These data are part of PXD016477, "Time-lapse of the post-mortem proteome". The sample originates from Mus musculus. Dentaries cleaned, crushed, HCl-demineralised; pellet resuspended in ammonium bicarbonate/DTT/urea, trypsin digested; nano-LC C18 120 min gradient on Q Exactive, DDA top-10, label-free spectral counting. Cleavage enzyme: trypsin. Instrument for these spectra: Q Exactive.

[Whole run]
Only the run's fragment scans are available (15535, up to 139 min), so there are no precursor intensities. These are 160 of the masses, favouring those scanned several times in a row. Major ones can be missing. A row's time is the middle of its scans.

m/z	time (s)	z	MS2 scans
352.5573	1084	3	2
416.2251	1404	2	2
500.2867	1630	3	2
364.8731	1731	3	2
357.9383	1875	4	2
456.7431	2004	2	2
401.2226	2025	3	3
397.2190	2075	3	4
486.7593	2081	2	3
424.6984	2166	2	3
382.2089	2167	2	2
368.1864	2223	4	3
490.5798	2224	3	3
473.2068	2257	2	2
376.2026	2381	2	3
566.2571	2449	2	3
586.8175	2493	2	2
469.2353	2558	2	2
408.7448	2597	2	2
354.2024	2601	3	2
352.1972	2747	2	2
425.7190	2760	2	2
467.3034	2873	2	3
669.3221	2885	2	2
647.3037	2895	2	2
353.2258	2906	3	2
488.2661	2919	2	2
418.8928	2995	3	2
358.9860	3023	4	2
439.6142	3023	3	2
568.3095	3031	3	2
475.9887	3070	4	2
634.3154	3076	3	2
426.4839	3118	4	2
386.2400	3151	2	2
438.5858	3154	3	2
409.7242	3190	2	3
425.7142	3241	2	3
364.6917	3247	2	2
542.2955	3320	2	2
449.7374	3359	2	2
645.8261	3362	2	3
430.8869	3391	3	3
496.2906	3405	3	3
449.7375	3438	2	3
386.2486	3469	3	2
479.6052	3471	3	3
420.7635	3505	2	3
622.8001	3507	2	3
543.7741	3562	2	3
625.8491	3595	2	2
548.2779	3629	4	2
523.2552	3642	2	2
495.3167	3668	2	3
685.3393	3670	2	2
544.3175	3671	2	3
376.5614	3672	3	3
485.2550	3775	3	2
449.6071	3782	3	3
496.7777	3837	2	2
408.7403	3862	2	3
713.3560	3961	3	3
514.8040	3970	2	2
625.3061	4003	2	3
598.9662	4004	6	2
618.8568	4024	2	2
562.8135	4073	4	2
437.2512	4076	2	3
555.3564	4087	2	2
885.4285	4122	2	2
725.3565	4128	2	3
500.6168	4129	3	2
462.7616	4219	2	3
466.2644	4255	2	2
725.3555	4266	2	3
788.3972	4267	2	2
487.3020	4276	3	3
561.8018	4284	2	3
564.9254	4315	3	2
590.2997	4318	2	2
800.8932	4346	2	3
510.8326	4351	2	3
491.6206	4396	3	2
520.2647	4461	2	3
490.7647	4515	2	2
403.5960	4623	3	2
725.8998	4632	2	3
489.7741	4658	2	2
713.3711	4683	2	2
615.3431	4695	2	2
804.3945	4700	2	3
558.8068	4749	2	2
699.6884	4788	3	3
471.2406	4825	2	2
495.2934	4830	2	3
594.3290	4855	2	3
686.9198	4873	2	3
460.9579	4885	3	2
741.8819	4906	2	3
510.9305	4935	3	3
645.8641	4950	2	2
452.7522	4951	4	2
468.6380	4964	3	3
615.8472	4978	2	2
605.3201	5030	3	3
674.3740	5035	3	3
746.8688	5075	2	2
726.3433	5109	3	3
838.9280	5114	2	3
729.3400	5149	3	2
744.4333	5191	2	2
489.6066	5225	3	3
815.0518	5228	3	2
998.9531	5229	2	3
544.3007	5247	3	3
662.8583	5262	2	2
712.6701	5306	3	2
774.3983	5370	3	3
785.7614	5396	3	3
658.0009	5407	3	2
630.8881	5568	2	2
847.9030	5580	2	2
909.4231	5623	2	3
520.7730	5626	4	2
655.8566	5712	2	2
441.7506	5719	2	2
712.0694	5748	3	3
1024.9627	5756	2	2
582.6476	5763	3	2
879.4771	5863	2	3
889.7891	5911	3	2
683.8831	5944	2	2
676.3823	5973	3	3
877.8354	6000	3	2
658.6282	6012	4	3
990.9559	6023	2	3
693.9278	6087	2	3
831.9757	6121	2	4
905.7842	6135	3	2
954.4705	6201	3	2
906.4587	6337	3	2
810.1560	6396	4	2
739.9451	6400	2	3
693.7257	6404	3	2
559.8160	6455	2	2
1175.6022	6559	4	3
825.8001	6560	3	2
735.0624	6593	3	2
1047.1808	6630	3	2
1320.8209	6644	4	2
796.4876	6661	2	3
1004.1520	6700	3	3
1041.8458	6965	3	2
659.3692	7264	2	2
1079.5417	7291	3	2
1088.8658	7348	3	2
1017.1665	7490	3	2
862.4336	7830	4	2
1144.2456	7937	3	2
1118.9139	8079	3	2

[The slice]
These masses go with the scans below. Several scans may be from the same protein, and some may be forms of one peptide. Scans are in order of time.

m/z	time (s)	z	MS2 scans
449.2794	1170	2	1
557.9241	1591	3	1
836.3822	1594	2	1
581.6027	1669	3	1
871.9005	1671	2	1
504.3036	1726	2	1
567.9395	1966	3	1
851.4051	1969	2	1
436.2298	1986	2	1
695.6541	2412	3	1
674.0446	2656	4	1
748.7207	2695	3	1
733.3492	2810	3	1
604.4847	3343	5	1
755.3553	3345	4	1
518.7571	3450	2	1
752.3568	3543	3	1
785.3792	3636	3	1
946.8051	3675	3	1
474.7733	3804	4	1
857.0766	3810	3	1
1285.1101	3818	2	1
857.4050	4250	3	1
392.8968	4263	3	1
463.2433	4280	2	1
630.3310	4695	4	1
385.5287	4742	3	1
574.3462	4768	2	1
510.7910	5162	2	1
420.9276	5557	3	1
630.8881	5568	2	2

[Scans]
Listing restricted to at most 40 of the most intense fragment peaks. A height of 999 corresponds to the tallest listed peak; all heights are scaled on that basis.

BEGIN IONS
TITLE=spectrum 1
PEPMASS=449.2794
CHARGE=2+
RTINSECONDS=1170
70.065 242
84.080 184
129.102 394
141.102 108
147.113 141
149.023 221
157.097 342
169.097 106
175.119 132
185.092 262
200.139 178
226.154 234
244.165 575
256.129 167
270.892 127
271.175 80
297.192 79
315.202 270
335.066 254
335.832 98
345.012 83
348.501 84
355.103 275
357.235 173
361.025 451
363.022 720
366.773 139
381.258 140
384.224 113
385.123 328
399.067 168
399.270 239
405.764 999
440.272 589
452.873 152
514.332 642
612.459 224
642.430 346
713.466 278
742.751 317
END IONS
Best candidate: SPAKAKAPK - 0.99
Fragment ions: {"70.065": "Imm-P", "84.080": "Imm-K-NH3", "129.102": "y1-H2O+", "141.102": "internal-PA-CO", "147.113": "y1+", "157.097": "a2+", "169.097": "internal-PA", "185.092": "b2+", "200.139": "internal-AK", "226.154": "y2-H2O+", "244.165": "y2+", "256.129": "b3+", "271.175": "internal-AKA", "297.192": "y3-H2O+", "315.202": "y3+", "357.235": "y7++", "384.224": "b4+", "399.270": "internal-AKAK", "405.764": "y8++", "440.272": "p-H2O++", "514.332": "y5+", "642.430": "y6+", "713.466": "y7+"}

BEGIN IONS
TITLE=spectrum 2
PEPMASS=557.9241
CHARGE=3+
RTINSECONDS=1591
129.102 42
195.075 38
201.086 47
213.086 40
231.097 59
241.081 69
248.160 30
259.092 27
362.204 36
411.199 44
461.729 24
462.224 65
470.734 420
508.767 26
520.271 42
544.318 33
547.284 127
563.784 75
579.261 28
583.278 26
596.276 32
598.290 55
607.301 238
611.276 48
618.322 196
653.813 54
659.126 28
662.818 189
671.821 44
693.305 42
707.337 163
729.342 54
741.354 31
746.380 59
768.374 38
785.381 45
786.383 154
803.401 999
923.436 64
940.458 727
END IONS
Best candidate: EEAESSVHGQAGQNTK - 0.99
Fragment ions: {"129.102": "y1-H2O+", "201.086": "internal-EA", "231.097": "a2+", "241.081": "b2-H2O+", "248.160": "y2+", "259.092": "b2+", "362.204": "y3+", "411.199": "internal-SSVH", "461.729": "y9-H2O++", "462.224": "y9-NH3++", "470.734": "y9++", "520.271": "y10++", "547.284": "y5+", "563.784": "y11++", "598.290": "y12-H2O++", "607.301": "y12++", "618.322": "y6+", "662.818": "y13-H2O++", "671.821": "y13++", "707.337": "y14++", "746.380": "y7+", "803.401": "y8+", "923.436": "y9-NH3+", "940.458": "y9+"}

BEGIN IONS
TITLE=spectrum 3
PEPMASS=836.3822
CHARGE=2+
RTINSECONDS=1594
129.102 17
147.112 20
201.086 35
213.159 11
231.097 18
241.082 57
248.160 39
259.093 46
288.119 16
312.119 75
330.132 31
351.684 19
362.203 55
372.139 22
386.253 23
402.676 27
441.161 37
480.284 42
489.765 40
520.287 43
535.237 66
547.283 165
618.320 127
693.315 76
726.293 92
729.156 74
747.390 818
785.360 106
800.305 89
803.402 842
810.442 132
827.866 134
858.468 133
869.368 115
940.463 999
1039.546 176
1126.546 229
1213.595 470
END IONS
Same neutral mass as scan 2, in a different charge state and at about the same time. Shared peaks include scan 2's b2+, y2+, y3+, y5+, y6+, y8+ and y9+.
Best candidate: EEAESSVHGQAGQNTK - 0.99
Fragment ions: {"129.102": "y1-H2O+", "147.112": "y1+", "201.086": "internal-EA", "231.097": "a2+", "241.082": "b2-H2O+", "248.160": "y2+", "259.093": "b2+", "288.119": "internal-AES", "312.119": "b3-H2O+", "330.132": "b3+", "362.203": "y3+", "441.161": "b4-H2O+", "547.283": "y5+", "618.320": "y6+", "803.402": "y8+", "827.866": "p-NH3++", "869.368": "b8+", "940.463": "y9+", "1039.546": "y10+", "1126.546": "y11+", "1213.595": "y12+"}

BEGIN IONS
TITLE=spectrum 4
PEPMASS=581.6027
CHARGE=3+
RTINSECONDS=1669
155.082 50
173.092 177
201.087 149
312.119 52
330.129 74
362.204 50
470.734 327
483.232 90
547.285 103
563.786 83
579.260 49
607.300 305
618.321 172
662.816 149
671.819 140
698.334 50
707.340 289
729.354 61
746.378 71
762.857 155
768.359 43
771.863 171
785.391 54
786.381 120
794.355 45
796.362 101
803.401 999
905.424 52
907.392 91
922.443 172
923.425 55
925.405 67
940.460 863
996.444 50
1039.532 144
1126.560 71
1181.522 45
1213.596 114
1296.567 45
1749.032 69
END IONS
Against scan 2, this peptide measures about 71.04 Da heavier. Recurring here: that scan's y7+, y8+, y9+, y9++, y11++, y12++, y13++ and y14++. Moved by the same mass: scan 2's b2+ to 330.129 (b3+ here).
Best candidate: AEEAESSVHGQAGQNTK - 0.99
Fragment ions: {"173.092": "a2+", "201.087": "b2+", "312.119": "b3-H2O+", "330.129": "b3+", "362.204": "y3+", "470.734": "y9++", "547.285": "y5+", "563.786": "y11++", "607.300": "y12++", "618.321": "y6+", "662.816": "y13-H2O++", "671.819": "y13++", "698.334": "y14-H2O++", "707.340": "y14++", "729.354": "y7-NH3+", "746.378": "y7+", "762.857": "y15-H2O++", "771.863": "y15++", "785.391": "y8-H2O+", "786.381": "y8-NH3+", "803.401": "y8+", "922.443": "y9-H2O+", "940.460": "y9+", "1039.532": "y10+", "1126.560": "y11+", "1213.596": "y12+"}

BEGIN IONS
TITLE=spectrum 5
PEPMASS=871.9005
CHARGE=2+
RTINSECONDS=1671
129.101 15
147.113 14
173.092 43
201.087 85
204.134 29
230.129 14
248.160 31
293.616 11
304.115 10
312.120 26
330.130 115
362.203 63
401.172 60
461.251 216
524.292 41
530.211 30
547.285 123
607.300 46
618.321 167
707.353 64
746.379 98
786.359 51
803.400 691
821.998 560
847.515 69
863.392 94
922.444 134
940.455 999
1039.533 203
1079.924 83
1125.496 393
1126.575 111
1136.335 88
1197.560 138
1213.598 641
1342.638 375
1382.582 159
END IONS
The same neutral mass as scan 4, at another charge and at about the same time. Shared peaks include that scan's y6+, y7+, y8+, y9+, y10+, y11+, y12+ and y12++.
Best candidate: AEEAESSVHGQAGQNTK - 0.99
Fragment ions: {"129.101": "y1-H2O+", "147.113": "y1+", "173.092": "a2+", "201.087": "b2+", "248.160": "y2+", "304.115": "internal-ESS", "312.120": "b3-H2O+", "330.130": "b3+", "362.203": "y3+", "401.172": "b4+", "530.211": "b5+", "547.285": "y5+", "607.300": "y12++", "618.321": "y6+", "746.379": "y7+", "803.400": "y8+", "863.392": "p-NH3++", "922.444": "y9-H2O+", "940.455": "y9+", "1039.533": "y10+", "1125.496": "b11+", "1126.575": "y11+", "1213.598": "y12+", "1342.638": "y13+"}

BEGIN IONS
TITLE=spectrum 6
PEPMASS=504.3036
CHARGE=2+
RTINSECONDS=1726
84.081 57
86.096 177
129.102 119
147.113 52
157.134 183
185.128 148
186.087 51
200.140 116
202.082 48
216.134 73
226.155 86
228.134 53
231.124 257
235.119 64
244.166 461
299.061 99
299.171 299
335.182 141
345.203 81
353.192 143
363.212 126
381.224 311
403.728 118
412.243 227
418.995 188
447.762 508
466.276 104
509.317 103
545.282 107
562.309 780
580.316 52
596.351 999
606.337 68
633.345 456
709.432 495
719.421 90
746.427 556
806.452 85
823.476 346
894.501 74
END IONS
Best candidate: LANLSKHPK - 0.99
Fragment ions: {"84.081": "Imm-K-NH3", "86.096": "Imm-L/I", "129.102": "y1-H2O+", "147.113": "y1+", "157.134": "a2+", "185.128": "b2+", "186.087": "internal-AN", "200.140": "internal-NL-CO", "216.134": "internal-SK", "226.155": "y2-H2O+", "228.134": "internal-NL", "235.119": "internal-HP", "244.166": "y2+", "299.171": "b3+", "335.182": "internal-SKH-H2O", "353.192": "internal-SKH", "363.212": "y3-H2O+", "381.224": "y3+", "403.728": "y7-NH3++", "412.243": "y7++", "447.762": "y8++", "466.276": "internal-LSKH", "509.317": "y4+", "596.351": "y5+", "709.432": "y6+", "746.427": "b7-H2O+", "806.452": "y7-NH3+", "823.476": "y7+"}

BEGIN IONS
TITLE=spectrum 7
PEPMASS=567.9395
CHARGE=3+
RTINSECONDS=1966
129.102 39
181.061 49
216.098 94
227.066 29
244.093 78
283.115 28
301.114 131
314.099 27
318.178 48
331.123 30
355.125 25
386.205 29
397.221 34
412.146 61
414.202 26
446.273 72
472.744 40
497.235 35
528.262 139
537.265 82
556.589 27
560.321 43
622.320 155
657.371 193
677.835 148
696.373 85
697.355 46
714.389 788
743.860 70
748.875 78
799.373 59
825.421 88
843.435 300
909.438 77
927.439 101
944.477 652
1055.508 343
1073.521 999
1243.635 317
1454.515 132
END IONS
Best candidate: SQDQGIETEGPNKGNK - 0.99
Fragment ions: {"129.102": "y1-H2O+", "216.098": "b2+", "244.093": "internal-QD", "301.114": "internal-DQG", "314.099": "b3-NH3+", "318.178": "y3+", "331.123": "b3+", "397.221": "internal-GPNK", "414.202": "internal-DQGI", "446.273": "y4+", "472.744": "y9++", "528.262": "y10-H2O++", "537.265": "y10++", "560.321": "y5+", "622.320": "y12++", "657.371": "y6+", "677.835": "y13-NH3++", "697.355": "y7-NH3+", "714.389": "y7+", "743.860": "y14++", "799.373": "y15-NH3++", "825.421": "y8-H2O+", "843.435": "y8+", "927.439": "y9-NH3+", "944.477": "y9+", "1055.508": "y10-H2O+", "1073.521": "y10+", "1243.635": "y12+"}

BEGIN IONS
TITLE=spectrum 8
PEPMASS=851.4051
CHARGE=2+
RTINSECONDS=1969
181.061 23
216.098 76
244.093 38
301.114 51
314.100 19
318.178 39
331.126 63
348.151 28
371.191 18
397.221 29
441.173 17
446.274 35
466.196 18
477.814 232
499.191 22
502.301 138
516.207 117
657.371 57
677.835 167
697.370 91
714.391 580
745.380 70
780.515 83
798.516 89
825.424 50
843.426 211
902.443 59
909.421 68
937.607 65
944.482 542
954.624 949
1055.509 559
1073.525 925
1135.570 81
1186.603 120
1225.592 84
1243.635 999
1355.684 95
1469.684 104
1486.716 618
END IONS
Same neutral mass as scan 7, at another charge and at about the same time. Recurring here: scan 7's b3+, y3+, y4+, y6+, y7+, y9+, y10+ and y12+.
Best candidate: SQDQGIETEGPNKGNK - 0.99
Fragment ions: {"216.098": "b2+", "244.093": "internal-QD", "301.114": "internal-DQG", "314.100": "b3-NH3+", "318.178": "y3+", "331.126": "b3+", "397.221": "internal-GPNK", "441.173": "b4-H2O+", "446.274": "y4+", "516.207": "b5+", "657.371": "y6+", "677.835": "y13-NH3++", "697.370": "y7-NH3+", "714.391": "y7+", "825.424": "y8-H2O+", "944.482": "y9+", "1055.509": "y10-H2O+", "1073.525": "y10+", "1186.603": "y11+", "1243.635": "y12+", "1469.684": "y14-NH3+", "1486.716": "y14+"}

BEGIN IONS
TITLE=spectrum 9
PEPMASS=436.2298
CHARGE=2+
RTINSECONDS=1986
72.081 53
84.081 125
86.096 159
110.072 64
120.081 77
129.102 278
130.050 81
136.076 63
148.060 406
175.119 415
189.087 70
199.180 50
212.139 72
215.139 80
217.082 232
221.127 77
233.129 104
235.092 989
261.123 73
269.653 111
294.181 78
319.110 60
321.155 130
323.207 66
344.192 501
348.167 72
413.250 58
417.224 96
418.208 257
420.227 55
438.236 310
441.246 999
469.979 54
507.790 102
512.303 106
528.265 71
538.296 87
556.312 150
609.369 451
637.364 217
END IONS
Best candidate: KASGPPVSE - 0.98
Fragment ions: {"72.081": "Imm-V", "84.081": "Imm-K-NH3", "130.050": "y1-H2O+", "148.060": "y1+", "217.082": "y2-H2O+", "221.127": "b5++", "235.092": "y2+", "269.653": "b6++", "294.181": "internal-PPV", "344.192": "b4+", "413.250": "a5+", "441.246": "b5+", "528.265": "y5+", "538.296": "b6+", "609.369": "a7+", "637.364": "b7+"}

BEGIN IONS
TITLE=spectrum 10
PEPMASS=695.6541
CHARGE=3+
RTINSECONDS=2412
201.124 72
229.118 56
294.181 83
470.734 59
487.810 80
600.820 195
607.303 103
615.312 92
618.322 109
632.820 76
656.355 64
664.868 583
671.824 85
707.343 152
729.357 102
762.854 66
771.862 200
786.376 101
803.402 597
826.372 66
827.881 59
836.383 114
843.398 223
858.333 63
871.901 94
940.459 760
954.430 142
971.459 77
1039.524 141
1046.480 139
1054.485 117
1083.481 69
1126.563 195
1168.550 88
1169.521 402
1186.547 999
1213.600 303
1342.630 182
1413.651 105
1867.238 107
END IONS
Compared with scan 5, the neutral mass is about 342.15 Da heavier. The peaks in common include that scan's y6+, y8+, y9+, y10+, y11+, y12+, y12++ and y13+.
Best candidate: VENAEEAESSVHGQAGQNTK - 0.99
Fragment ions: {"201.124": "a2+", "229.118": "b2+", "470.734": "y9++", "607.303": "y12++", "618.322": "y6+", "671.824": "y13++", "707.343": "y14++", "729.357": "y7-NH3+", "762.854": "y15-H2O++", "771.862": "y15++", "786.376": "y8-NH3+", "803.402": "y8+", "827.881": "y16-NH3++", "836.383": "y16++", "871.901": "y17++", "940.459": "y9+", "1039.524": "y10+", "1126.563": "y11+", "1213.600": "y12+", "1342.630": "y13+"}

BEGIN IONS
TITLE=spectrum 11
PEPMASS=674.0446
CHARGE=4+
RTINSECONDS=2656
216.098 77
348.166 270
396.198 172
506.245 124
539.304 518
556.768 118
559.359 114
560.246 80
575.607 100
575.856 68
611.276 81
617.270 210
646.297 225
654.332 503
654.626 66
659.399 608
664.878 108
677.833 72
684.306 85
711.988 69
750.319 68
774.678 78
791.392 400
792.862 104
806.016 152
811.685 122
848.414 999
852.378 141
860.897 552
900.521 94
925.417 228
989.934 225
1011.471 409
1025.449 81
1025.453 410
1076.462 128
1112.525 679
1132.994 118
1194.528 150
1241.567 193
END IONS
Best candidate: NEQGNTAEEHNDIETYGHDGVHAR - 0.99
Fragment ions: {"216.098": "a2+", "396.198": "y7++", "506.245": "y9++", "539.304": "y5+", "556.768": "y10++", "654.332": "y6+", "677.833": "y12++", "774.678": "y21+++", "791.392": "y7+", "848.414": "y8+", "852.378": "y15-NH3++", "860.897": "y15++", "925.417": "y16++", "989.934": "y17++", "1011.471": "y9+", "1025.453": "y18++", "1112.525": "y10+", "1132.994": "y20++", "1241.567": "y11+"}

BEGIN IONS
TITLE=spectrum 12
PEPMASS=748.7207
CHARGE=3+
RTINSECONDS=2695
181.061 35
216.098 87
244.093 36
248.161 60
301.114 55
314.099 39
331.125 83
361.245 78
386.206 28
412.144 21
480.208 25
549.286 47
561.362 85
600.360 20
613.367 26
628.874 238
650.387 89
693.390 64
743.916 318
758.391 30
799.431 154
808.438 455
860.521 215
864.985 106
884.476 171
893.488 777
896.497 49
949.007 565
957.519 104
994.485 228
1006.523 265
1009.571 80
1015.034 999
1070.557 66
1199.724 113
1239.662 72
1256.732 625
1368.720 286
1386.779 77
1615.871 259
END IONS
Compared with scan 7, the neutral mass is about 542.34 Da heavier. The peaks in common include scan 7's b2+ and b3+. Moved by the same mass, divided by the ion's charge: scan 7's y3+ to 860.521 (y8+ here), y6+ to 1199.724 (y11+ here), y7+ to 1256.732 (y12+ here), y9++ to 743.916 (y14++ here), y10+ to 1615.871 (y15+ here).
Best candidate: SQDQGIETEGPNKGNKSIITK - 0.99
Fragment ions: {"216.098": "b2+", "244.093": "internal-QD", "248.161": "y2+", "301.114": "internal-DQG", "314.099": "b3-NH3+", "331.125": "b3+", "361.245": "y3+", "561.362": "y5+", "600.360": "y11++", "628.874": "y12++", "693.390": "y13++", "743.916": "y14++", "799.431": "y15-H2O++", "808.438": "y15++", "860.521": "y8+", "864.985": "y16++", "884.476": "y17-H2O++", "893.488": "y17++", "949.007": "y18-NH3++", "957.519": "y18++", "1006.523": "y19-NH3++", "1015.034": "y19++", "1070.557": "y20-NH3++", "1199.724": "y11+", "1256.732": "y12+", "1615.871": "y15+"}

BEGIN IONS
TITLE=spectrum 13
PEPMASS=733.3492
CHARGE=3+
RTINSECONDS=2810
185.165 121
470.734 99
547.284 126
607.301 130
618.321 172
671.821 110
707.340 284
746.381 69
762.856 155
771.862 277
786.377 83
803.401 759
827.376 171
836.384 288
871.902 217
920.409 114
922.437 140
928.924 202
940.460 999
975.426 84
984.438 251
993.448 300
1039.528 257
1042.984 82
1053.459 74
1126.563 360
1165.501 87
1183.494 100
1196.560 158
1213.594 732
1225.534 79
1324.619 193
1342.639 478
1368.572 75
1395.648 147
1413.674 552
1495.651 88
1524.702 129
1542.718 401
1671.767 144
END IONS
Relative to scan 10, the neutral mass is about 113.09 Da heavier. Shared peaks include scan 10's y12+, y12++, y13+, y13++, y14++, y15++, y16++ and y17++.
Best candidate: IVENAEEAESSVHGQAGQNTK - 0.99
Fragment ions: {"185.165": "a2+", "470.734": "y9++", "547.284": "y5+", "607.301": "y12++", "618.321": "y6+", "671.821": "y13++", "707.340": "y14++", "746.381": "y7+", "762.856": "y15-H2O++", "771.862": "y15++", "786.377": "y8-NH3+", "803.401": "y8+", "827.376": "y16-H2O++", "836.384": "y16++", "871.902": "y17++", "920.409": "y18-NH3++", "928.924": "y18++", "940.460": "y9+", "984.438": "y19-H2O++", "993.448": "y19++", "1039.528": "y10+", "1042.984": "y20++", "1126.563": "y11+", "1196.560": "y12-NH3+", "1213.594": "y12+", "1324.619": "y13-H2O+", "1342.639": "y13+", "1395.648": "b13+", "1413.674": "y14+", "1524.702": "y15-H2O+", "1542.718": "y15+", "1671.767": "y16+"}

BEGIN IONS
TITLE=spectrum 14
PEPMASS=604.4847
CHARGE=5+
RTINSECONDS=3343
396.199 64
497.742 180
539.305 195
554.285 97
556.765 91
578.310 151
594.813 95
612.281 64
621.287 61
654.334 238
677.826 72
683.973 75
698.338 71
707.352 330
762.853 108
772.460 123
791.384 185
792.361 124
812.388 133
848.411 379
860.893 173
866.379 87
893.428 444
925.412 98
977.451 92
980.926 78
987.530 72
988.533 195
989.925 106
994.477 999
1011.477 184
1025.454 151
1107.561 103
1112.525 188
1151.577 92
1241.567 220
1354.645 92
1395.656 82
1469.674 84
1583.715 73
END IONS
Against scan 11, this peptide measures about 325.24 Da heavier. The peaks in common include that scan's y10+, y10++, y11+, y12++, y15++, y16++, y17++ and y18++.
Best candidate: ILVNEQGNTAEEHNDIETYGHDGVHAR - 0.99
Fragment ions: {"396.199": "y7++", "539.305": "y5+", "556.765": "y10++", "612.281": "y11-H2O++", "621.287": "y11++", "654.334": "y6+", "677.826": "y12++", "683.973": "y18+++", "791.384": "y7+", "792.361": "y14++", "848.411": "y8+", "860.893": "y15++", "925.412": "y16++", "980.926": "y17-H2O++", "989.925": "y17++", "1011.477": "y9+", "1025.454": "y18++", "1112.525": "y10+", "1151.577": "b11-H2O+", "1241.567": "y11+", "1354.645": "y12+", "1469.674": "y13+", "1583.715": "y14+"}

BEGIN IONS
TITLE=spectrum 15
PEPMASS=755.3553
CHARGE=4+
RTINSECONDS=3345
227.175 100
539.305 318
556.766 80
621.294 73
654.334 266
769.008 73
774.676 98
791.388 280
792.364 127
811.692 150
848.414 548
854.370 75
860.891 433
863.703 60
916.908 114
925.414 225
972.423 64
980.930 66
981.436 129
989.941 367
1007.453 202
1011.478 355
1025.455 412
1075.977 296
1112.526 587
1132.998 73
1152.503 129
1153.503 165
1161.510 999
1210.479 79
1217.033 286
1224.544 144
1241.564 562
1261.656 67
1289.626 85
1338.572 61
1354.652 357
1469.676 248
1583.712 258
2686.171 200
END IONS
The same neutral mass as scan 14, in a different charge state and at about the same time. The peaks in common include scan 14's y12+, y13+, y14+, y14++, y15++, y16++, y17++ and y18++.
Best candidate: ILVNEQGNTAEEHNDIETYGHDGVHAR - 0.99
Fragment ions: {"227.175": "b2+", "539.305": "y5+", "556.766": "y10++", "621.294": "y11++", "654.334": "y6+", "774.676": "y21+++", "791.388": "y7+", "792.364": "y14++", "848.414": "y8+", "860.891": "y15++", "916.908": "y16-NH3++", "925.414": "y16++", "980.930": "y17-H2O++", "981.436": "y17-H2O++ M+1", "989.941": "y17++", "1011.478": "y9+", "1025.455": "y18++", "1075.977": "y19++", "1112.526": "y10+", "1132.998": "y20++", "1152.503": "y21-H2O++", "1161.510": "y21++", "1217.033": "y22-NH3++", "1224.544": "y11-NH3+", "1241.564": "y11+", "1338.572": "y24-NH3++", "1354.652": "y12+", "1469.676": "y13+", "1583.712": "y14+"}

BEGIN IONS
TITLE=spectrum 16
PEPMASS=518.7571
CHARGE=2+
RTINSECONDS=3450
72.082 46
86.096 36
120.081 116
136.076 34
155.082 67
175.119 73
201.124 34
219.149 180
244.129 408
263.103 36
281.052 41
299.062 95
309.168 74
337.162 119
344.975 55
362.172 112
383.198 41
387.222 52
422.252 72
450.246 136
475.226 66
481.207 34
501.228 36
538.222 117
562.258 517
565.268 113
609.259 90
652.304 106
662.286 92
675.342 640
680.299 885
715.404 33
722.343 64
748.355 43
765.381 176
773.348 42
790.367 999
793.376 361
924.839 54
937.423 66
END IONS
Best candidate: VFDISNADR - 0.99
Fragment ions: {"72.082": "Imm-V", "86.096": "Imm-L/I", "120.081": "Imm-F", "175.119": "y1+", "201.124": "internal-IS", "219.149": "a2+", "263.103": "internal-FD", "362.172": "b3+", "475.226": "y4+", "562.258": "y5+", "675.342": "y6+", "773.348": "y7-NH3+", "790.367": "y7+"}

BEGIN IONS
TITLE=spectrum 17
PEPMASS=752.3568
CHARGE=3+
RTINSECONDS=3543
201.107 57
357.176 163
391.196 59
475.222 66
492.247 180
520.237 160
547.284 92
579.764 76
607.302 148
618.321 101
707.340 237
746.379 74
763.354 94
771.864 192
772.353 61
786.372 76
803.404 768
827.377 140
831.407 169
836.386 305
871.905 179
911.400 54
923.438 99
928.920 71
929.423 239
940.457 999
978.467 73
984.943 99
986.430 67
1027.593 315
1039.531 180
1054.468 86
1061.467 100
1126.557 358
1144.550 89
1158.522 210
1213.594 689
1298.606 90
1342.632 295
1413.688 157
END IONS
Against scan 13, the neutral mass is about 57.02 Da heavier. Shared peaks include scan 13's y12++, y13+, y14+, y14++, y15++, y16++, y17++ and y18++.
Best candidate: GIVENAEEAESSVHGQAGQNTK - 0.99
Fragment ions: {"547.284": "y5+", "607.302": "y12++", "618.321": "y6+", "707.340": "y14++", "746.379": "y7+", "763.354": "y15-NH3++", "771.864": "y15++", "786.372": "y8-NH3+", "803.404": "y8+", "827.377": "y16-H2O++", "836.386": "y16++", "871.905": "y17++", "923.438": "y9-NH3+", "928.920": "y18++", "940.457": "y9+", "984.943": "y19-NH3++", "1039.531": "y10+", "1126.557": "y11+", "1213.594": "y12+", "1342.632": "y13+", "1413.688": "y14+"}

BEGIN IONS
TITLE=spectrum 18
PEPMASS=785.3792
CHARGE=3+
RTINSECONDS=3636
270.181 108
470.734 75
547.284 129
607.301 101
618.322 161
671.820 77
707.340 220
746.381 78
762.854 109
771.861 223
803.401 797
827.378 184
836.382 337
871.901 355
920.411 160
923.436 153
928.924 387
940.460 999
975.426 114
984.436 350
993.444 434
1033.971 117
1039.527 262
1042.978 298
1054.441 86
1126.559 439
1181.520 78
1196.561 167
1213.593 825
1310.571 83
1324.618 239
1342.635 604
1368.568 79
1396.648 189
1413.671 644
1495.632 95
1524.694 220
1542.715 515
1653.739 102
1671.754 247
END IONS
Against scan 17, this peptide measures about 99.07 Da heavier. Recurring here: scan 17's y12++, y13+, y14+, y14++, y15++, y16++, y17++ and y18++.
Best candidate: VGIVENAEEAESSVHGQAGQNTK - 0.99
Fragment ions: {"270.181": "b3+", "470.734": "y9++", "547.284": "y5+", "607.301": "y12++", "618.322": "y6+", "671.820": "y13++", "707.340": "y14++", "746.381": "y7+", "762.854": "y15-H2O++", "771.861": "y15++", "803.401": "y8+", "827.378": "y16-H2O++", "836.382": "y16++", "871.901": "y17++", "920.411": "y18-NH3++", "928.924": "y18++", "940.460": "y9+", "984.436": "y19-H2O++", "993.444": "y19++", "1033.971": "y20-H2O++", "1039.527": "y10+", "1042.978": "y20++", "1126.559": "y11+", "1196.561": "y12-NH3+", "1213.593": "y12+", "1324.618": "y13-H2O+", "1342.635": "y13+", "1396.648": "b14-H2O+", "1413.671": "y14+", "1524.694": "y15-H2O+", "1542.715": "y15+", "1653.739": "y16-H2O+", "1671.754": "y16+"}

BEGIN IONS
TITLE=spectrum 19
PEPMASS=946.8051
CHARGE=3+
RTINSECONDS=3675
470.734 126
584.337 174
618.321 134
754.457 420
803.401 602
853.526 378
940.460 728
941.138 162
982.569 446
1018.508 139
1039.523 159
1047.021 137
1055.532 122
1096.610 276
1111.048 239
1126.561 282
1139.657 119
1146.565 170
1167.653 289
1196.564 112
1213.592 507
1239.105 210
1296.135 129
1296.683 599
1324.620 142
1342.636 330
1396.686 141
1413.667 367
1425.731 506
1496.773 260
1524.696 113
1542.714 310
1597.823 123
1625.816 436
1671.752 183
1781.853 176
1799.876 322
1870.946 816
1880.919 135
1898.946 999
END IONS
Compared with scan 18, this peptide measures about 484.28 Da heavier. Recurring here: scan 18's y9++, y10+, y11+, y12+, y13+, y14+, y15+ and y16+. Moved by the same mass: that scan's b3+ to 754.457 (b7+ here).
Best candidate: IRSQVGIVENAEEAESSVHGQAGQNTK - 0.99
Fragment ions: {"470.734": "y9++", "618.321": "y6+", "754.457": "b7+", "803.401": "y8+", "853.526": "b8+", "940.460": "y9+", "941.138": "p-NH3+++", "982.569": "b9+", "1018.508": "b19++", "1039.523": "y10+", "1047.021": "b20++", "1096.610": "b10+", "1111.048": "b21++", "1126.561": "y11+", "1139.657": "a11+", "1146.565": "b22++", "1167.653": "b11+", "1196.564": "y12-NH3+", "1213.592": "y12+", "1239.105": "b24++", "1296.135": "b25++", "1296.683": "b12+", "1324.620": "y13-H2O+", "1342.636": "y13+", "1413.667": "y14+", "1425.731": "b13+", "1496.773": "b14+", "1524.696": "y15-H2O+", "1542.714": "y15+", "1597.823": "a15+", "1625.816": "b15+", "1671.752": "y16+", "1781.853": "b17-H2O+", "1799.876": "b17+", "1870.946": "a18+", "1880.919": "b18-H2O+", "1898.946": "b18+"}

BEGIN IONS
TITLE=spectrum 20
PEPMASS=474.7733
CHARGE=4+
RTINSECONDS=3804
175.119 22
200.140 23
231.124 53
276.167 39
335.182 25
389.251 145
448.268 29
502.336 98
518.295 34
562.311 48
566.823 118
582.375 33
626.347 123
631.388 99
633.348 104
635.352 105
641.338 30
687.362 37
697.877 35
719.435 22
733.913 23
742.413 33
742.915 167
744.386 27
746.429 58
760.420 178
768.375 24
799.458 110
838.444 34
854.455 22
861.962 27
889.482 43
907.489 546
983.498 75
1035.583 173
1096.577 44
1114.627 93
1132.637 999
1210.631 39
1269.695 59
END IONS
Against scan 6, this peptide measures about 888.47 Da heavier. Moved by the same mass: that scan's y1+ to 1035.583 (y8+ here), y2+ to 1132.637 (y9+ here), y3+ to 1269.695 (y10+ here).
Best candidate: LANLSKHPKFEEILTR - 0.99
Fragment ions: {"175.119": "y1+", "276.167": "y2+", "389.251": "y3+", "502.336": "y4+", "518.295": "y8++", "566.823": "y9++", "626.347": "y10-H2O++", "633.348": "b11++", "635.352": "y10++", "697.877": "b12++", "733.913": "y12-H2O++", "742.413": "y6-H2O+", "742.915": "y12++", "746.429": "b7-H2O+", "760.420": "y6+", "799.458": "y13++", "889.482": "y7-H2O+", "907.489": "y7+", "1035.583": "y8+", "1114.627": "y9-H2O+", "1132.637": "y9+", "1269.695": "y10+"}

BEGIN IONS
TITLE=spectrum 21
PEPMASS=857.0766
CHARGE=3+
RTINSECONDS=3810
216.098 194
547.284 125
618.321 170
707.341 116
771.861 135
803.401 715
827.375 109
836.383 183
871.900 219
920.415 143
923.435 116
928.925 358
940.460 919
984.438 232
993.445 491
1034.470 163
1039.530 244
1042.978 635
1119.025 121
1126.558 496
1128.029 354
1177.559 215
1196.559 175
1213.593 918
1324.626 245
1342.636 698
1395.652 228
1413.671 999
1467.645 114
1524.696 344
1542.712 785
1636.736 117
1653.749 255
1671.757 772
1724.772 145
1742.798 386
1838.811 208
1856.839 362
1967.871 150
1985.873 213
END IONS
Relative to scan 18, this peptide measures about 215.09 Da heavier. The peaks in common include scan 18's y15+, y15++, y16+, y16++, y17++, y18++, y19++ and y20++.
Best candidate: SQVGIVENAEEAESSVHGQAGQNTK - 0.99
Fragment ions: {"216.098": "b2+", "547.284": "y5+", "618.321": "y6+", "707.341": "y14++", "771.861": "y15++", "803.401": "y8+", "827.375": "y16-H2O++", "836.383": "y16++", "871.900": "y17++", "920.415": "y18-NH3++", "923.435": "y9-NH3+", "928.925": "y18++", "940.460": "y9+", "984.438": "y19-H2O++", "993.445": "y19++", "1034.470": "y20-NH3++", "1039.530": "y10+", "1042.978": "y20++", "1119.025": "y22-H2O++", "1126.558": "y11+", "1128.029": "y22++", "1177.559": "y23++", "1196.559": "y12-NH3+", "1213.593": "y12+", "1324.626": "y13-H2O+", "1342.636": "y13+", "1395.652": "y14-H2O+", "1413.671": "y14+", "1524.696": "y15-H2O+", "1542.712": "y15+", "1653.749": "y16-H2O+", "1671.757": "y16+", "1724.772": "y17-H2O+", "1742.798": "y17+", "1856.839": "y18+", "1967.871": "y19-H2O+", "1985.873": "y19+"}

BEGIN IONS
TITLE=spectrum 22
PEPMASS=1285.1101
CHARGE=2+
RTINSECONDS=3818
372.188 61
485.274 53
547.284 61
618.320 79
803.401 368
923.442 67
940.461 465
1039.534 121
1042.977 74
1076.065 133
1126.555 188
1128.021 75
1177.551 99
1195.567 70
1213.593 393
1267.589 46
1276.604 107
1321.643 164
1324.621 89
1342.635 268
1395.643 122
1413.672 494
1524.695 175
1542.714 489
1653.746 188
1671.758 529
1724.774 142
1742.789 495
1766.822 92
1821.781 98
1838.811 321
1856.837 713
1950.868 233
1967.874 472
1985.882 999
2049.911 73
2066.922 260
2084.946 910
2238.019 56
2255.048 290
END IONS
Same neutral mass as scan 21, in a different charge state and at about the same time. The peaks in common include that scan's y14+, y15+, y16+, y17+, y18+, y19+, y20++ and y22++.
Best candidate: SQVGIVENAEEAESSVHGQAGQNTK - 0.99
Fragment ions: {"372.188": "b4+", "485.274": "b5+", "547.284": "y5+", "618.320": "y6+", "803.401": "y8+", "923.442": "y9-NH3+", "940.461": "y9+", "1039.534": "y10+", "1042.977": "y20++", "1126.555": "y11+", "1128.021": "y22++", "1213.593": "y12+", "1276.604": "p-NH3++", "1324.621": "y13-H2O+", "1342.635": "y13+", "1413.672": "y14+", "1524.695": "y15-H2O+", "1542.714": "y15+", "1653.746": "y16-H2O+", "1671.758": "y16+", "1724.774": "y17-H2O+", "1742.789": "y17+", "1766.822": "b17+", "1838.811": "y18-H2O+", "1856.837": "y18+", "1967.874": "y19-H2O+", "1985.882": "y19+", "2066.922": "y20-H2O+", "2084.946": "y20+", "2238.019": "y22-NH3+", "2255.048": "y22+"}

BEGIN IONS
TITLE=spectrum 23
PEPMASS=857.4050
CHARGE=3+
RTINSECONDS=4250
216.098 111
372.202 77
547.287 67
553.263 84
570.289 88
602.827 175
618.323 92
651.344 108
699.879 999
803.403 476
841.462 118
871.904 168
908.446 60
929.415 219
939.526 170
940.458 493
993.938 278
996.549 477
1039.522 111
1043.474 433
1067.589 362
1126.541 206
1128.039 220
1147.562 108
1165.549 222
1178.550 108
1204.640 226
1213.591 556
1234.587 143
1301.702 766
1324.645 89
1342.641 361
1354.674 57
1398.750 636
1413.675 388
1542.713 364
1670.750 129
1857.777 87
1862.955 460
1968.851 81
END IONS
Relative to scan 21, the neutral mass is about 0.99 Da heavier. The peaks in common include scan 21's y8+, y9+, y10+, y12+, y13+, y14+, y15+ and y17++. Moved by the same mass, divided by the ion's charge: scan 21's y18++ to 929.415, y19++ to 993.938, y20++ to 1043.474.
Best candidate: SQVGIVEN(deam)AEEAESSVHGQAGQNTK - 0.99
Fragment ions: {"216.098": "b2+", "547.287": "y5+", "618.323": "y6+", "803.403": "y8+", "871.904": "y17++", "929.415": "y18++", "940.458": "y9+", "993.938": "y19++", "1039.522": "y10+", "1043.474": "y20++", "1213.591": "y12+", "1324.645": "y13-H2O+", "1342.641": "y13+", "1413.675": "y14+", "1542.713": "y15+", "1968.851": "y19-H2O+"}

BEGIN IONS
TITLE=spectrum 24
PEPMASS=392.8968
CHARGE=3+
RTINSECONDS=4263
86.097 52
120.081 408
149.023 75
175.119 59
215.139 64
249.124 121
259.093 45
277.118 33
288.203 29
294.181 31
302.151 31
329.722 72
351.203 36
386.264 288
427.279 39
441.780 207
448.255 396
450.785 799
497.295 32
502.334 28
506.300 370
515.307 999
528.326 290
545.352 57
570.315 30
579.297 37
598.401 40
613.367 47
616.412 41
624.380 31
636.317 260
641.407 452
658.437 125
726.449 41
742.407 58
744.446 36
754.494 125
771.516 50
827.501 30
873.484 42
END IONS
Best candidate: FEEILTRLR - 0.99
Fragment ions: {"86.097": "Imm-L/I", "120.081": "Imm-F", "175.119": "y1+", "215.139": "internal-LT", "249.124": "a2+", "259.093": "internal-EE", "277.118": "b2+", "288.203": "y2+", "329.722": "y5++", "386.264": "y6++", "427.279": "y3-NH3+", "441.780": "y7-H2O++", "450.785": "y7++", "506.300": "y8-H2O++", "515.307": "y8++", "528.326": "y4-NH3+", "545.352": "y4+", "641.407": "y5-NH3+", "658.437": "y5+", "754.494": "y6-NH3+", "771.516": "y6+"}

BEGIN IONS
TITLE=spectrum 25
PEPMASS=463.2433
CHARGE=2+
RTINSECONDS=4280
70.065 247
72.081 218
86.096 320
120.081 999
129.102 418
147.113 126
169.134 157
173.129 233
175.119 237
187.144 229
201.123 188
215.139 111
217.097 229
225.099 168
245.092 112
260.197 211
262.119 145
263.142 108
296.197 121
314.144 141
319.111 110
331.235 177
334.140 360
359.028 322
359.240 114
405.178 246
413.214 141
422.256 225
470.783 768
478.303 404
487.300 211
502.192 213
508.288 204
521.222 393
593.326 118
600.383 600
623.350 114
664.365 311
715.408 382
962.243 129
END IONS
Best candidate: FNADFALK - 0.99
Fragment ions: {"86.096": "Imm-L/I", "120.081": "Imm-F", "129.102": "y1-H2O+", "147.113": "y1+", "245.092": "b2-NH3+", "260.197": "y2+", "262.119": "b2+", "331.235": "y3+", "334.140": "internal-ADF", "405.178": "internal-ADFA", "478.303": "y4+", "593.326": "y5+", "664.365": "y6+"}

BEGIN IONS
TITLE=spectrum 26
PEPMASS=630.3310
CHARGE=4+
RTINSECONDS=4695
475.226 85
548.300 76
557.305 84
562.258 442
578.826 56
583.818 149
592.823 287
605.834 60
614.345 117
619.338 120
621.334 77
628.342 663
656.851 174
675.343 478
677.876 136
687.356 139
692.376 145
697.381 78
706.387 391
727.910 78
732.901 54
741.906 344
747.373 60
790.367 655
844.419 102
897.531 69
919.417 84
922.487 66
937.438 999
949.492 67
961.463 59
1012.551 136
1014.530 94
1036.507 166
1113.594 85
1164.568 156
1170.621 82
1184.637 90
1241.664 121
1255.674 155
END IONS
Against scan 16, this peptide measures about 1481.80 Da heavier. The peaks in common include scan 16's y4+, y5+, y6+ and y7+.
Best candidate: LQKRGTGGVDTAAVGAVFDISNADR - 0.99
Fragment ions: {"475.226": "y4+", "548.300": "b11-H2O++", "557.305": "b11++", "562.258": "y5+", "583.818": "b12-H2O++", "592.823": "b12++", "619.338": "b13-H2O++", "628.342": "b13++", "675.343": "y6+", "677.876": "b14++", "697.381": "b15-H2O++", "706.387": "b15++", "732.901": "b16-H2O++", "741.906": "b16++", "790.367": "y7+", "897.531": "b9+", "922.487": "b19++", "937.438": "y8+", "1012.551": "b10+", "1036.507": "y9+", "1113.594": "b11+", "1164.568": "y11+", "1184.637": "b12+", "1255.674": "b13+"}

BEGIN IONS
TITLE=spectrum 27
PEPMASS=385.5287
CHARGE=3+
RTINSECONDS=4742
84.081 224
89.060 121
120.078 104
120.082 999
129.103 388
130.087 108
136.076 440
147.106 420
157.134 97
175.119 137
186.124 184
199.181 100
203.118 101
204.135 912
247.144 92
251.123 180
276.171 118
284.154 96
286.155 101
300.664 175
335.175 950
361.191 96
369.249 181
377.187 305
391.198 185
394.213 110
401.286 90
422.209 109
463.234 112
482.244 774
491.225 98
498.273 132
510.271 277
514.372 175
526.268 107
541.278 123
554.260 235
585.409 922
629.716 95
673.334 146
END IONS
Best candidate: FKFSYFMGK - 0.99
Fragment ions: {"84.081": "Imm-K-NH3", "120.082": "Imm-F", "129.103": "y1-H2O+", "130.087": "y1-NH3+", "136.076": "Imm-Y", "186.124": "y2-H2O+", "203.118": "b3-H2O++", "204.135": "y2+", "276.171": "b2+", "335.175": "y3+", "482.244": "y4+", "510.271": "b4+", "526.268": "internal-KFSY", "673.334": "b5+"}

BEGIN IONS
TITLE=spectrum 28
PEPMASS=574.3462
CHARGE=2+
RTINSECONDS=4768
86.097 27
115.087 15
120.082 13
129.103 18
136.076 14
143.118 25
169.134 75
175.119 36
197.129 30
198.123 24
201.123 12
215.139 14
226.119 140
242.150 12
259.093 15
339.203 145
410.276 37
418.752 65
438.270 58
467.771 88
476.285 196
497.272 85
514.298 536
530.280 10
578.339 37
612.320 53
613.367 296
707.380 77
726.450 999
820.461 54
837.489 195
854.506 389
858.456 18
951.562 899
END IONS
Best candidate: PVPQLVPLER - 0.99
Fragment ions: {"86.097": "Imm-L/I", "169.134": "a2+", "175.119": "y1+", "197.129": "b2+", "198.123": "internal-PQ-CO", "226.119": "internal-PQ", "242.150": "internal-QL", "339.203": "internal-PQL", "418.752": "y7-H2O++", "438.270": "internal-VPQL", "467.771": "y8-NH3++", "476.285": "y8++", "497.272": "y4-NH3+", "514.298": "y4+", "613.367": "y5+", "726.450": "y6+", "837.489": "y7-NH3+", "854.506": "y7+", "951.562": "y8+"}

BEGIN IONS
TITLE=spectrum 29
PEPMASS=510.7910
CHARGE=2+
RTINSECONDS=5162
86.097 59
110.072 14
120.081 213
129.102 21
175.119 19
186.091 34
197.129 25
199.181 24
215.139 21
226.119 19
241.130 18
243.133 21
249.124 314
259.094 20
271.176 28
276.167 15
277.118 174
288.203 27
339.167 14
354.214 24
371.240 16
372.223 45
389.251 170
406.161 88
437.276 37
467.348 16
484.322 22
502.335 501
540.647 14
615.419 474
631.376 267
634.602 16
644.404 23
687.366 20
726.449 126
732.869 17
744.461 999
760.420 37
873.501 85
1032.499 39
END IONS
Relative to scan 24, this peptide measures about 156.10 Da lighter. The peaks in common include scan 24's b2+. Shifted by that mass: scan 24's y4+ to 389.251 (y3+ here), y5+ to 502.335 (y4+ here), y6+ to 615.419 (y5+ here).
Best candidate: FEEILTRL - 0.99
Fragment ions: {"86.097": "Imm-L/I", "120.081": "Imm-F", "197.129": "internal-LT-H2O", "215.139": "internal-LT", "243.133": "internal-EI", "249.124": "a2+", "259.094": "internal-EE", "271.176": "y2-NH3+", "277.118": "b2+", "288.203": "y2+", "371.240": "y3-H2O+", "372.223": "y3-NH3+", "389.251": "y3+", "406.161": "b3+", "484.322": "y4-H2O+", "502.335": "y4+", "615.419": "y5+", "726.449": "y6-H2O+", "744.461": "y6+", "873.501": "y7+"}

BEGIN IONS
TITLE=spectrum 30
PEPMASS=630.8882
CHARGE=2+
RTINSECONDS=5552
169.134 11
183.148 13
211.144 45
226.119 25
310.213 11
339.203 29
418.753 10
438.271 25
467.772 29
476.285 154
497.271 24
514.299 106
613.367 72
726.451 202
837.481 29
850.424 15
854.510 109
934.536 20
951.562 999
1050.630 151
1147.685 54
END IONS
Relative to scan 28, this peptide measures about 113.08 Da heavier. Shared peaks include scan 28's y4+, y5+, y6+, y7+, y8+ and y8++. Moved by the same mass: that scan's b2+ to 310.213 (b3+ here).
Best candidate: IPVPQLVPLER - 0.99
Fragment ions: {"183.148": "a2+", "211.144": "b2+", "226.119": "internal-PQ", "310.213": "b3+", "339.203": "internal-PQL", "418.753": "y7-H2O++", "438.271": "internal-VPQL", "467.772": "y8-NH3++", "476.285": "y8++", "497.271": "y4-NH3+", "514.299": "y4+", "613.367": "y5+", "726.451": "y6+", "837.481": "y7-NH3+", "854.510": "y7+", "934.536": "y8-NH3+", "951.562": "y8+", "1050.630": "y9+", "1147.685": "y10+"}

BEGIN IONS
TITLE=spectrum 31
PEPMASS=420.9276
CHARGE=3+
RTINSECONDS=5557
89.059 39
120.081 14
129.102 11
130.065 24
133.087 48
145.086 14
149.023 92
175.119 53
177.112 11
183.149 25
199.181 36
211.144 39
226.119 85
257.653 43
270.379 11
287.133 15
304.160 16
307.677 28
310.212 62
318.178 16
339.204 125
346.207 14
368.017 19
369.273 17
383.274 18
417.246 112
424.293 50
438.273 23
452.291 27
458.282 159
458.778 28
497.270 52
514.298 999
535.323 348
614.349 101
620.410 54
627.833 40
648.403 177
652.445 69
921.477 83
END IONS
Same neutral mass as scan 30, in a different charge state and at about the same time. Recurring here: scan 30's b2+, b3+ and y4+.
Best candidate: IPVPQLVPLER - 0.99
Fragment ions: {"175.119": "y1+", "183.149": "a2+", "211.144": "b2+", "226.119": "internal-PQ", "257.653": "y4++", "287.133": "y2-NH3+", "304.160": "y2+", "310.212": "b3+", "339.204": "internal-PQL", "417.246": "y3+", "438.273": "internal-VPQL", "497.270": "y4-NH3+", "514.298": "y4+", "535.323": "b5+", "620.410": "a6+", "648.403": "b6+"}

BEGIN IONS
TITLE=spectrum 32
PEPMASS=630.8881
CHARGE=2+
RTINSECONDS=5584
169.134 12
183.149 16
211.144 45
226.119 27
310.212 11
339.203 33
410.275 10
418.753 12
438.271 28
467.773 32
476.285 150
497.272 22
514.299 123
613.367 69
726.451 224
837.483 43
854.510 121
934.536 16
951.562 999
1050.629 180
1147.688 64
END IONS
Same precursor as scan 30. Shared peaks include that scan's y4+, y5+, y6+, y7+, y8+, y8++, y9+ and y10+.
Best candidate: IPVPQLVPLER - 0.99
Fragment ions: {"183.149": "a2+", "211.144": "b2+", "226.119": "internal-PQ", "310.212": "b3+", "339.203": "internal-PQL", "418.753": "y7-H2O++", "438.271": "internal-VPQL", "467.773": "y8-NH3++", "476.285": "y8++", "497.272": "y4-NH3+", "514.299": "y4+", "613.367": "y5+", "726.451": "y6+", "837.483": "y7-NH3+", "854.510": "y7+", "934.536": "y8-NH3+", "951.562": "y8+", "1050.629": "y9+", "1147.688": "y10+"}

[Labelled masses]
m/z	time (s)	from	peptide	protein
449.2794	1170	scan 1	SPAKAKAPK	H1-3
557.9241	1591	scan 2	EEAESSVHGQAGQNTK	Dspp
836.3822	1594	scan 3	EEAESSVHGQAGQNTK	Dspp
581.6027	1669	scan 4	AEEAESSVHGQAGQNTK	Dspp
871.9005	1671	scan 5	AEEAESSVHGQAGQNTK	Dspp
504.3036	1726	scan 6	LANLSKHPK	Ckm
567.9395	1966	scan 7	SQDQGIETEGPNKGNK	Dspp
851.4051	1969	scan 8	SQDQGIETEGPNKGNK	Dspp
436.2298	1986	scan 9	KASGPPVSE	H1-3 (or a close relative)
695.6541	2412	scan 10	VENAEEAESSVHGQAGQNTK	Dspp
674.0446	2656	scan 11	NEQGNTAEEHNDIETYGHDGVHAR	Dspp
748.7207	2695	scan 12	SQDQGIETEGPNKGNKSIITK	Dspp
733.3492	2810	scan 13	IVENAEEAESSVHGQAGQNTK	Dspp
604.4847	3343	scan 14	ILVNEQGNTAEEHNDIETYGHDGVHAR	Dspp
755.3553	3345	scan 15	ILVNEQGNTAEEHNDIETYGHDGVHAR	Dspp
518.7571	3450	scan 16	VFDISNADR	Ckm
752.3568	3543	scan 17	GIVENAEEAESSVHGQAGQNTK	Dspp
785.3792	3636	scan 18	VGIVENAEEAESSVHGQAGQNTK	Dspp
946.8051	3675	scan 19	IRSQVGIVENAEEAESSVHGQAGQNTK	Dspp
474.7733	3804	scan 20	LANLSKHPKFEEILTR	Ckm
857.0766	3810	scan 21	SQVGIVENAEEAESSVHGQAGQNTK	Dspp
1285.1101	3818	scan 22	SQVGIVENAEEAESSVHGQAGQNTK	Dspp
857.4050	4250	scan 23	SQVGIVEN(deam)AEEAESSVHGQAGQNTK	Dspp
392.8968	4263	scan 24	FEEILTRLR	Ckm
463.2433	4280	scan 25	FNADFALK	C9
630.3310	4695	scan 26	LQKRGTGGVDTAAVGAVFDISNADR	Ckm
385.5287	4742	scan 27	FKFSYFMGK	C9
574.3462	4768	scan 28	PVPQLVPLER	Dspp
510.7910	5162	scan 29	FEEILTRL	Ckm
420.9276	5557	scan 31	IPVPQLVPLER	Dspp
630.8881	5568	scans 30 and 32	IPVPQLVPLER	Dspp

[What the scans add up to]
- Scans 1 and 9: 2 peptides of Histone H1.3 (H1-3, P43277). These scans cover residues 35-43 and 189-197 of its 221 residues. 1 of the peptides could also come from a close relative.
- Scans 2, 3, 4, 5, 7, 8, 10, 11, 12, 13, 14, 15, 17, 18, 19, 21, 22, 23, 28, 30, 31 and 32: 14 peptides of Dentin sialophosphoprotein (Dspp, P97399). These scans cover residues 18-28, 101-127, 136-162 and 359-379 of its 934 residues.
- Scans 6, 16, 20, 24, 26 and 29: 6 peptides of Creatine kinase M-type (Ckm, P07310). These scans cover residues 299-341 of its 381 residues.
- Scans 25 and 27: 2 peptides of Complement component C9 (C9, P06683). These scans cover residues 231-238 and 268-276 of its 548 residues.